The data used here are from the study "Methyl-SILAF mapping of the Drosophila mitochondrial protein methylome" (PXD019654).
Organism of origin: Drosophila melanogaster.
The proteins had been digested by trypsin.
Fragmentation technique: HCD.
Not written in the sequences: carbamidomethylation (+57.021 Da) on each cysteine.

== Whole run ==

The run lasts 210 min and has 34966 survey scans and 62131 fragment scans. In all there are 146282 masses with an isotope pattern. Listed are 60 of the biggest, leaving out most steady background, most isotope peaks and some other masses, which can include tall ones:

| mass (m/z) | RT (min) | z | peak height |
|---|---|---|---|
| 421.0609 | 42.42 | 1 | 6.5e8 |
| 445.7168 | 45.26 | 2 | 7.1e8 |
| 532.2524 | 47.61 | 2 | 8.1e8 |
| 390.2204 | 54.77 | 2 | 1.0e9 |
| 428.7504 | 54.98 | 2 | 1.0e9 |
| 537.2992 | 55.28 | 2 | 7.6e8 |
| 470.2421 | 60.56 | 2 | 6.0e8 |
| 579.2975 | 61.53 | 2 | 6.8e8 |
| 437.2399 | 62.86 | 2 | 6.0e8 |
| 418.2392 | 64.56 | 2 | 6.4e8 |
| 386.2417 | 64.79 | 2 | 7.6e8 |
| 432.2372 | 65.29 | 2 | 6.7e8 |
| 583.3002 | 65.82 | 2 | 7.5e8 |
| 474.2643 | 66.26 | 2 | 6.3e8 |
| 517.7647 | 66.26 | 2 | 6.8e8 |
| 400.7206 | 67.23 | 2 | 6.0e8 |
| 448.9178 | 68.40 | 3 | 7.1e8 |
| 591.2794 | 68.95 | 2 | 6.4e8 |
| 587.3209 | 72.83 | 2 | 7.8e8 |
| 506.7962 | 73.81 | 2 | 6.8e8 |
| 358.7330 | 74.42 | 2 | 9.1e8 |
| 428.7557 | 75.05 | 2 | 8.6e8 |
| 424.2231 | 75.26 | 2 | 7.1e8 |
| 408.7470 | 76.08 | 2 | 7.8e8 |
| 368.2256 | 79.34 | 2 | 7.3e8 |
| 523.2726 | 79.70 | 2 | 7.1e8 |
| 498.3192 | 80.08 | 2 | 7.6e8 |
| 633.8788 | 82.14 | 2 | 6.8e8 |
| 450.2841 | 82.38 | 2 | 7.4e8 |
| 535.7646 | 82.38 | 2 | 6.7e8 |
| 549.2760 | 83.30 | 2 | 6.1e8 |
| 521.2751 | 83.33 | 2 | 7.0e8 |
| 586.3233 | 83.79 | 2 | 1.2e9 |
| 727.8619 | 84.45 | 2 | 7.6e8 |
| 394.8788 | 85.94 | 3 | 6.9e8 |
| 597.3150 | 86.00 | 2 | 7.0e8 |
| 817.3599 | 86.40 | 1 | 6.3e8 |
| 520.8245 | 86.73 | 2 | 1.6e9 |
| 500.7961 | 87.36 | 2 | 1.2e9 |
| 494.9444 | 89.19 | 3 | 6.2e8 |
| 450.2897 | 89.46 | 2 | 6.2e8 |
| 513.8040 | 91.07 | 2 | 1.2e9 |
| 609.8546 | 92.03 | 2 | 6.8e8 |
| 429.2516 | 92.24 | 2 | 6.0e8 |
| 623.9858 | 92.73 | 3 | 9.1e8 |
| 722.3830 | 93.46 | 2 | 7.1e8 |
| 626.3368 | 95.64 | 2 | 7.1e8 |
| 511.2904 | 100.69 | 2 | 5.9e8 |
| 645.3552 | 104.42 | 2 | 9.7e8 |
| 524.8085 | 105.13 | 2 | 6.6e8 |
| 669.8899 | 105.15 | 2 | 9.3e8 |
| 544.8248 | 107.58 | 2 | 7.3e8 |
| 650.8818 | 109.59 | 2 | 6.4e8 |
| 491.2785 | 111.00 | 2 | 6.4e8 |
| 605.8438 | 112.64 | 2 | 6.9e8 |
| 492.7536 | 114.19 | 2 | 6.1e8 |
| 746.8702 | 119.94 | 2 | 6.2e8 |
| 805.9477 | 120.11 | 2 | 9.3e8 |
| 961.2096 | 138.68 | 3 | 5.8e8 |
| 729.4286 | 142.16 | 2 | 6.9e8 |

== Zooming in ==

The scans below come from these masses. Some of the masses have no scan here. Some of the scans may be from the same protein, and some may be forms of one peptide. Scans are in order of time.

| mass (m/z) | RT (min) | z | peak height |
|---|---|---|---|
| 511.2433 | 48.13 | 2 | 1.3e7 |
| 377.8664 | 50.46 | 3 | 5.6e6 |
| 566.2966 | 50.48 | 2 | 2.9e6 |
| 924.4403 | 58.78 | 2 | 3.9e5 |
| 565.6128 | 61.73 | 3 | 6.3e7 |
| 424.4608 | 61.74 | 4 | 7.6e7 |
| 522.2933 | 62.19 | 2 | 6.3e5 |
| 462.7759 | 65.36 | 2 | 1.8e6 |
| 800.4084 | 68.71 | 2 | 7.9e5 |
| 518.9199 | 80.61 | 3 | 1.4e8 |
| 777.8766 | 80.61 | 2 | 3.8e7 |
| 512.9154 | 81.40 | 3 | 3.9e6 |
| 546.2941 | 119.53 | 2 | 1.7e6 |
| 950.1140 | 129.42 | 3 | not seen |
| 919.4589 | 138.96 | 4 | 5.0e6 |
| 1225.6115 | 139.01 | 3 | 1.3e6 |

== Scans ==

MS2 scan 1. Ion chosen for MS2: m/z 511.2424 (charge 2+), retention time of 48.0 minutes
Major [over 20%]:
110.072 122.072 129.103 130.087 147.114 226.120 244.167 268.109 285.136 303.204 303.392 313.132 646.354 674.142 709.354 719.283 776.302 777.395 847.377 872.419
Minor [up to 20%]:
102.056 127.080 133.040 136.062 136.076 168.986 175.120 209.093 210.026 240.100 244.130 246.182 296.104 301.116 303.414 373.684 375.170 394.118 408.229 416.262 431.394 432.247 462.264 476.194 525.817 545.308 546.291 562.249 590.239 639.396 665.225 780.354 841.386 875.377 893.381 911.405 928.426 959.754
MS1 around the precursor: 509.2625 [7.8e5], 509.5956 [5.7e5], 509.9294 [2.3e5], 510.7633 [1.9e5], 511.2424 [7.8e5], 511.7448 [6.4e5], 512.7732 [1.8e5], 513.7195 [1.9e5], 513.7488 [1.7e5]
Suggested sequence: no confident match

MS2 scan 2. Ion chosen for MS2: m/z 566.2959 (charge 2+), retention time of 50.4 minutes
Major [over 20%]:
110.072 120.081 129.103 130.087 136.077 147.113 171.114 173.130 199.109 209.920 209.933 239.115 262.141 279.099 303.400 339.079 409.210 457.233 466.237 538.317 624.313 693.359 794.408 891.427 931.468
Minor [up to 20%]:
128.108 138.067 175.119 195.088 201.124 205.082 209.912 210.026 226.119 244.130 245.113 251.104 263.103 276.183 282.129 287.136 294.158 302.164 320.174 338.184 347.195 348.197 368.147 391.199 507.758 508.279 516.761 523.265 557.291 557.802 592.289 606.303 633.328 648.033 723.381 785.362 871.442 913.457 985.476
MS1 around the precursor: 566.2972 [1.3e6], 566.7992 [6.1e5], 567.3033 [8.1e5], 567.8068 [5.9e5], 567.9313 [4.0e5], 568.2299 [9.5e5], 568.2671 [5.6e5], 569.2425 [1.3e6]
Suggested sequence: VTHTGQVFDK - very high
Protein: NADH dehydrogenase [ubiquinone] iron-sulfur protein 6, mitochondrial (ND-13A, Q9VMU0)
Ion assignments:
- 110.072: imm H
- 120.081: imm F
- 129.103: y1-H2O
- 130.087: y1-NH3
- 147.113: y1
- 173.130: a2
- 201.124: b2
- 239.115: internal TH
- 244.130: y2-H2O
- 245.113: y2-NH3
- 262.141: y2
- 263.103: internal FD
- 287.136: internal TGQ
- 320.174: b3-H2O
- 338.184: b3
- 391.199: y3-H2O
- 409.210: y3
- 457.233: y8-H2O++
- 466.237: y8++
- 507.758: y9-H2O++
- 508.279: y4
- 516.761: y9++
- 557.291: p-H2O++
- 606.303: b6-H2O
- 624.313: b6
- 693.359: y6
- 723.381: b7
- 794.408: y7
- 913.457: y8-H2O
- 931.468: y8
- 985.476: b9

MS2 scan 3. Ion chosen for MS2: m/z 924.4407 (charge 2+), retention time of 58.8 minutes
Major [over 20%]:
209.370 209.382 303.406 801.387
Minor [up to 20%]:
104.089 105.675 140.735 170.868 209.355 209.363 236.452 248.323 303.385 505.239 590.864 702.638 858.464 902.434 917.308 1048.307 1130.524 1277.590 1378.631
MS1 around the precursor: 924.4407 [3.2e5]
Suggested sequence: AAAQQTFGGNTPAQTNDR - high
Protein: Calcium channel flower (fwe, Q95T12)
Ion assignments:
- 505.239: y4
- 801.387: y7
- 902.434: y8
- 1130.524: y11
- 1277.590: y12
- 1378.631: y13

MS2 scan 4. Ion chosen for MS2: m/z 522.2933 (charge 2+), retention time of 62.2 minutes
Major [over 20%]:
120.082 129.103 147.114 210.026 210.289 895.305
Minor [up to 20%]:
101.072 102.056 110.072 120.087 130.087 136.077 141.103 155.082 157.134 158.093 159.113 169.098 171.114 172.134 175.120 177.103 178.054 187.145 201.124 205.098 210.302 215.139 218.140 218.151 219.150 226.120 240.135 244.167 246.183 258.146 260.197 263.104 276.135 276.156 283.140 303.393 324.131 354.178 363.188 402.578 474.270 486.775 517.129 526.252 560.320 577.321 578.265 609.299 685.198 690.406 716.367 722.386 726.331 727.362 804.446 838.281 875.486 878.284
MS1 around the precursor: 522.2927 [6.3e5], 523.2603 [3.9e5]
Suggested sequence: APANITTEVK - very high
Protein: Elongation factor 1-alpha 1 (eEF1alpha1, P08736)
Ion assignments:
- 102.056: imm E
- 129.103: y1-H2O
- 130.087: y1-NH3
- 141.103: a2
- 147.114: y1
- 169.098: b2
- 240.135: b3
- 246.183: y2
- 283.140: internal PAN
- 354.178: b4
- 486.775: y9++
- 577.321: y5
- 690.406: y6
- 804.446: y7
- 875.486: y8

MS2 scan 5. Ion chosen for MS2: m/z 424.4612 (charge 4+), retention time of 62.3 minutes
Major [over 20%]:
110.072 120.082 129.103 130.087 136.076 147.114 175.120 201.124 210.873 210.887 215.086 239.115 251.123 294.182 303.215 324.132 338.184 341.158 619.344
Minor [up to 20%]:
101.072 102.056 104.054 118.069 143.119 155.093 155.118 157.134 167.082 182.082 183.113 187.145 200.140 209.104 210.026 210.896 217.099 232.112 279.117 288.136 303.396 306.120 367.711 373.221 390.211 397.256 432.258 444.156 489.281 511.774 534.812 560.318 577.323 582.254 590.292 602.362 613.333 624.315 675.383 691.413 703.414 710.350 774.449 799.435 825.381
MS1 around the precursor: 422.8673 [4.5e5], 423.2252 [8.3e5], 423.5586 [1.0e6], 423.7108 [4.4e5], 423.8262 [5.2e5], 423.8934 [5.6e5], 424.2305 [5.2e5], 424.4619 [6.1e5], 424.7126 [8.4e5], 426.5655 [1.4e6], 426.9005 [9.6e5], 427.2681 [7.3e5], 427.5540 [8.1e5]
Relative to scan 2, this peptide measures about 563.24 Da heavier. Shared peaks include scan 2's b2, b3 and b6. Moved by the same mass: scan 2's y1 to 710.350 (y5 here), y2 to 825.381 (y6 here).
Suggested sequence: VTHTGQVFDKEDYR - very high
Protein: NADH dehydrogenase [ubiquinone] iron-sulfur protein 6, mitochondrial (ND-13A, Q9VMU0)
Ion assignments:
- 101.072: imm Q
- 102.056: imm E
- 110.072: imm H
- 120.082: imm F
- 136.076: imm Y
- 175.120: y1
- 183.113: b2-H2O
- 201.124: b2
- 338.184: b3
- 582.254: y4
- 624.315: b6
- 710.350: y5
- 825.381: y6

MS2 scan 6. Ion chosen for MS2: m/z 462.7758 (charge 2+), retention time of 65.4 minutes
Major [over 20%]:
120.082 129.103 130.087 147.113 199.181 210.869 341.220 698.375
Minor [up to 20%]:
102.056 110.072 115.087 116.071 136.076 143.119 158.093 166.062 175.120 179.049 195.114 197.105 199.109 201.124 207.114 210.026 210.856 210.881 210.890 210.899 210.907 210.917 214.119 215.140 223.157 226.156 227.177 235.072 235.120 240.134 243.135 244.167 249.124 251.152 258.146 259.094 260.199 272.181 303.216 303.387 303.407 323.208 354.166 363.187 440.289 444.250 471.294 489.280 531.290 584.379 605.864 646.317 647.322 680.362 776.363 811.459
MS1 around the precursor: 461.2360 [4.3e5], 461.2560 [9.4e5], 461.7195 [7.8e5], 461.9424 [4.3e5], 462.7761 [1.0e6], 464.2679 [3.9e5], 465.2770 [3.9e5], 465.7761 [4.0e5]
Suggested sequence: LIEEVPPK - very high
Protein: NADH dehydrogenase [ubiquinone] iron-sulfur protein 6, mitochondrial (ND-13A, Q9VMU0)
Ion assignments:
- 102.056: imm E
- 129.103: y1-H2O
- 130.087: y1-NH3
- 147.113: y1
- 195.114: internal PP
- 199.181: a2
- 215.140: internal IE-CO
- 226.156: y2-H2O
- 227.177: b2
- 243.135: internal IE
- 244.167: y2
- 259.094: internal EE
- 323.208: y3-H2O
- 341.220: y3
- 440.289: y4
- 680.362: y6-H2O
- 698.375: y6
- 811.459: y7

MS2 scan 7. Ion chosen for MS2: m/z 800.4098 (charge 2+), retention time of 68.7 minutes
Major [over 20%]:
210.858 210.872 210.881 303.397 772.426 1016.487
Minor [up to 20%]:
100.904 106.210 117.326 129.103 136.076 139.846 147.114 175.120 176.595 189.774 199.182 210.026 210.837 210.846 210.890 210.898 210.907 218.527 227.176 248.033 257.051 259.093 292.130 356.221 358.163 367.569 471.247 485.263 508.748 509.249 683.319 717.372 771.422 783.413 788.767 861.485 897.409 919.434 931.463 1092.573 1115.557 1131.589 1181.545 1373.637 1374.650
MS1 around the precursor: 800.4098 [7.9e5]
Compared with scan 6, this peptide measures about 675.27 Da heavier. Recurring here: scan 6's b2. Moved by the same mass: that scan's y2 to 919.434 (y7 here), y3 to 1016.487 (y8 here), y4 to 1115.557 (y9 here), y6 to 1373.637 (y11 here).
Suggested sequence: LIEEVPPKECTER - very high
Protein: NADH dehydrogenase [ubiquinone] iron-sulfur protein 6, mitochondrial (ND-13A, Q9VMU0)
Ion assignments:
- 175.120: y1
- 199.182: a2
- 227.176: b2
- 356.221: b3
- 358.163: internal EEV
- 471.247: internal IEEV
- 485.263: b4
- 508.748: y8++
- 919.434: y7
- 1016.487: y8
- 1115.557: y9
- 1373.637: y11
- 1374.650: y11 isotope

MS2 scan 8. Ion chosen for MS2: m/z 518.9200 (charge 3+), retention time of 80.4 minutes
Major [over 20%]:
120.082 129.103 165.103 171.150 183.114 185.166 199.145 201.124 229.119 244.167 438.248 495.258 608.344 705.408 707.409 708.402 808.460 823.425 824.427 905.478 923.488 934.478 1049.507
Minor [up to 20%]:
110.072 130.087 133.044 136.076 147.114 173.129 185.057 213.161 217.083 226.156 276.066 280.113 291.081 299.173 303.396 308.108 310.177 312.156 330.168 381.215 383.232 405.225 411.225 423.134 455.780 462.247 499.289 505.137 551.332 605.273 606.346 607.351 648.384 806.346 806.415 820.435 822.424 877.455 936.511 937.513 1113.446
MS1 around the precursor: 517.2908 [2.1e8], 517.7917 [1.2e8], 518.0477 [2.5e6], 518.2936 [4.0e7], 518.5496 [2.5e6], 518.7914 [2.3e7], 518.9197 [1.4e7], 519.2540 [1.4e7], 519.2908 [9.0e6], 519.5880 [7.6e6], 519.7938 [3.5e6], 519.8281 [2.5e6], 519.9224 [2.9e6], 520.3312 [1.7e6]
Suggested sequence: VVFCDGGDGPLGHPK - very high
Protein: NADH dehydrogenase [ubiquinone] iron-sulfur protein 6, mitochondrial (ND-13A, Q9VMU0)
Ion assignments:
- 110.072: imm H
- 120.082: imm F
- 129.103: y1-H2O
- 130.087: y1-NH3
- 133.044: imm C(cam)
- 147.114: y1
- 171.150: a2
- 199.145: b2
- 226.156: y2-H2O
- 244.167: y2
- 405.225: internal PLGH
- 423.134: internal FCD
- 438.248: y4
- 551.332: y5
- 605.273: y12++
- 648.384: y6
- 705.408: y7
- 820.435: y8
- 877.455: y9
- 934.478: y10
- 1049.507: y11
Apparently also in the isolation window: LDTVINAYK, 2+, precursor 518.79. Ions: b2 229.119, y2 310.177, b3 330.168, y3 381.215, y4 495.258, y5 608.344, y6 707.409, y7 808.460, y8 923.488

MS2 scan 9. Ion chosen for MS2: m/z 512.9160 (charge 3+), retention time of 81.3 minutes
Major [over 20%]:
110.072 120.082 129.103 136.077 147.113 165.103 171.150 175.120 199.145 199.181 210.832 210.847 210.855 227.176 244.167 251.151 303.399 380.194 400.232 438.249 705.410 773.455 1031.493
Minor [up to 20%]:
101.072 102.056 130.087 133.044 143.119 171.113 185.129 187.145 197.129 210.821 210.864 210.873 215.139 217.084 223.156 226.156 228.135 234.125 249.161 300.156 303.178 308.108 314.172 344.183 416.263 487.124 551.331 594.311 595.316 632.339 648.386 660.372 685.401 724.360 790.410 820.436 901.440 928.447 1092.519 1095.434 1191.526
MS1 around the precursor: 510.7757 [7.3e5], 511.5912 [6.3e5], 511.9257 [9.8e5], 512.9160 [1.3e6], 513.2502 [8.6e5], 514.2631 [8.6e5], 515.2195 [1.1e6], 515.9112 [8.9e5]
Relative to scan 8, this peptide measures about 18.01 Da lighter. The peaks in common include that scan's b2, y1, y2, y4, y5, y6, y7 and y8. Moved by the same mass: that scan's y11 to 1031.493.
Suggested sequence: VVFCD[Dehydrated]GGDGPLGHPK - moderate
Protein: NADH dehydrogenase [ubiquinone] iron-sulfur protein 6, mitochondrial (ND-13A, Q9VMU0), if the peptide is right
Ion assignments:
- 110.072: imm H
- 120.082: imm F
- 129.103: y1-H2O
- 130.087: y1-NH3
- 133.044: imm C(cam)
- 147.113: y1
- 171.150: a2
- 199.145: b2
- 226.156: y2-H2O
- 244.167: y2
- 438.249: y4
- 551.331: y5
- 648.386: y6
- 705.410: y7
- 820.436: y8
- 1031.493: y11
- 1191.526: y12

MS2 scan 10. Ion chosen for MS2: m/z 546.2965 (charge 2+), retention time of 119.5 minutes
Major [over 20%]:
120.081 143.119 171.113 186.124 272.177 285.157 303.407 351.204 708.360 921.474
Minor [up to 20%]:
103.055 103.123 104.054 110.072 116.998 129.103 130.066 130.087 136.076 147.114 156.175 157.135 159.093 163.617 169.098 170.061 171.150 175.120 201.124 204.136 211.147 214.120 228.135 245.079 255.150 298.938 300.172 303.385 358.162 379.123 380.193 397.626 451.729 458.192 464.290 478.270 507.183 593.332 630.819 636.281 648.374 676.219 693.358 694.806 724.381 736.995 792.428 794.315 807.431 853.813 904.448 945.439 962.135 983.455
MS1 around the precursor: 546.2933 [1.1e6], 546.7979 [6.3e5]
Suggested sequence: GINVDELFGK - high
Protein: Diamond (dind, E2QCZ3)
Ion assignments:
- 120.081: imm F
- 129.103: y1-H2O
- 130.087: y1-NH3
- 143.119: a2
- 147.114: y1
- 171.113: b2
- 186.124: y2-H2O
- 204.136: y2
- 214.120: internal NV
- 228.135: internal IN
- 245.079: internal DE
- 285.157: b3
- 351.204: y3
- 358.162: internal DEL
- 458.192: internal NVDE
- 464.290: y4
- 593.332: y5
- 708.360: y6
- 807.431: y7
- 904.448: y8-NH3
- 921.474: y8

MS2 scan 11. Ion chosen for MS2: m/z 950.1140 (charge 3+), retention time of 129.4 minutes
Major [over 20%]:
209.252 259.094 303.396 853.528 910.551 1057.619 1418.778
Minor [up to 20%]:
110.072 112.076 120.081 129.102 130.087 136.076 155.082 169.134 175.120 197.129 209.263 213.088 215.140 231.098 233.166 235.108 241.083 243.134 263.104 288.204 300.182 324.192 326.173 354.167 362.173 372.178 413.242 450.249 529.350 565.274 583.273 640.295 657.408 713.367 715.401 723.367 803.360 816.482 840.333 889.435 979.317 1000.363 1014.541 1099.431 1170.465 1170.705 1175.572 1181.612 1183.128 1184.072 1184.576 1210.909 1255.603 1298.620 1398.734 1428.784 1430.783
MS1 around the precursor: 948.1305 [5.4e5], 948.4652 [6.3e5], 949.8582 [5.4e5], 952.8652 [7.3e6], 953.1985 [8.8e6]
Suggested sequence: ELVAVANNMHGIENALAVCCDDFQR at M+2 - high
Protein: Diamond (dind, E2QCZ3)
Ion assignments:
- 110.072: imm H
- 120.081: imm F
- 175.120: y1
- 215.140: a2
- 243.134: b2
- 324.192: b3-H2O
- 413.242: b4
- 450.249: y3
- 565.274: y4
- 840.333: y6
- 1000.363: y7
- 1099.431: y8
- 1170.465: y9

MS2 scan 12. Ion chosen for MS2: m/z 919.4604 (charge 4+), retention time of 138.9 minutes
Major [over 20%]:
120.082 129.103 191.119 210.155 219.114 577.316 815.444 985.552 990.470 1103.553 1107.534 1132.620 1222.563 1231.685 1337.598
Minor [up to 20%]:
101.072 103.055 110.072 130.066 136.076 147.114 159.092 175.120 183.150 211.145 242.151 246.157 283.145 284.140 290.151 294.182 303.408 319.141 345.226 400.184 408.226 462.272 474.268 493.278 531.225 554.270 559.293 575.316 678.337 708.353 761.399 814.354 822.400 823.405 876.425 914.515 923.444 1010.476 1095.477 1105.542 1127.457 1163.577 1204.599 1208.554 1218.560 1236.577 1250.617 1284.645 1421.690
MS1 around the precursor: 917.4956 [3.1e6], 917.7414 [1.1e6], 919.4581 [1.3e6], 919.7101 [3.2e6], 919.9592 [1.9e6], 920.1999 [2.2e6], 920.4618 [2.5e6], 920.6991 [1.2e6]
Suggested sequence: KIGYNPAAVAFVPISGWHGDNMLEPSTNMPWFK - very high
Protein: Elongation factor 1-alpha 1 (eEF1alpha1, P08736)
Ion assignments:
- 110.072: imm H
- 120.082: imm F
- 129.103: y1-H2O
- 136.076: imm Y
- 147.114: y1
- 159.092: imm W
- 183.150: internal PI-CO
- 211.145: internal PI
- 242.151: internal AAV
- 284.140: internal PW
- 294.182: y2
- 400.184: internal PSTN
- 408.226: b8++
- 462.272: b4
- 493.278: b10++
- 531.225: internal PSTNM
- 554.270: y9++
- 559.293: b5-NH3
- 577.316: y4
- 678.337: internal PISGWH
- 708.353: y5
- 815.444: b8
- 822.400: y6
- 823.405: y6 isotope
- 914.515: b9
- 923.444: y7
- 985.552: b10
- 1010.476: y8
- 1107.534: y9
- 1132.620: b11
- 1163.577: b22++
- 1218.560: y10-H2O
- 1222.563: y21++
- 1231.685: b12
- 1236.577: y10
- 1284.645: b24++
- 1421.690: y25-H2O++
Apparently also in the isolation window: AFAAGADIKEMVGNTYSQCIQGNFLNDWTEVAR, 4+, precursor 919.94. Ions: y1 175.120, b2 219.114, y2 246.157, b3 290.151, y3 345.226, y4 474.268, y5 575.316, y6 761.399, y7 876.425, y8 990.470, y9 1103.553, b11 1105.542, y10 1250.617

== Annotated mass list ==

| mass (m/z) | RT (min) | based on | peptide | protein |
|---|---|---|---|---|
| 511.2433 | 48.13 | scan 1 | unknown | - |
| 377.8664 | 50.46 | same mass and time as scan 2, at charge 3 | VTHTGQVFDK | ND-13A |
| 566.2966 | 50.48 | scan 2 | VTHTGQVFDK | ND-13A |
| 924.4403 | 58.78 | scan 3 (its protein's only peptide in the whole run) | AAAQQTFGGNTPAQTNDR | fwe (rests on one peptide) |
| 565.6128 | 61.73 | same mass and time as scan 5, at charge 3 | VTHTGQVFDKEDYR | ND-13A |
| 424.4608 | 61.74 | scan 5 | VTHTGQVFDKEDYR | ND-13A |
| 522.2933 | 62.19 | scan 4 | APANITTEVK | eEF1alpha1 |
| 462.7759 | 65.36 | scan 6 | LIEEVPPK | ND-13A |
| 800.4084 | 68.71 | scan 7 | LIEEVPPKECTER | ND-13A |
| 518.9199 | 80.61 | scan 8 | VVFCDGGDGPLGHPK | ND-13A |
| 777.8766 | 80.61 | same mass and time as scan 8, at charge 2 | VVFCDGGDGPLGHPK | ND-13A |
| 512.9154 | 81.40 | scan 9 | VVFCD[Dehydrated]GGDGPLGHPK (uncertain) | ND-13A, if the peptide is right |
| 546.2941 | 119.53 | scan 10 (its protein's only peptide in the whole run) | GINVDELFGK | dind (rests on one peptide) |
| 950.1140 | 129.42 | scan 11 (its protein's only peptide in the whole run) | ELVAVANNMHGIENALAVCCDDFQR at M+2 | dind (rests on one peptide) |
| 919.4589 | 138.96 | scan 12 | KIGYNPAAVAFVPISGWHGDNMLEPSTNMPWFK | eEF1alpha1 |
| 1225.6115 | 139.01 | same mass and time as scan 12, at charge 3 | KIGYNPAAVAFVPISGWHGDNMLEPSTNMPWFK | eEF1alpha1 |

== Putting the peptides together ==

- Scans 2, 5, 6, 7 and 8: 5 peptides of NADH dehydrogenase [ubiquinone] iron-sulfur protein 6, mitochondrial (ND-13A, Q9VMU0). These scans cover residues 39-52 and 71-98 of its 126 residues. Scan 9 may belong here too.
- Scans 4 and 12: 2 peptides of Elongation factor 1-alpha 1 (eEF1alpha1, P08736). These scans cover residues 180-212 and 281-290 of its 463 residues.
- Scans 10 and 11: 2 peptides of Diamond (dind, E2QCZ3). These scans cover residues 351-375 and 497-506 of its 592 residues.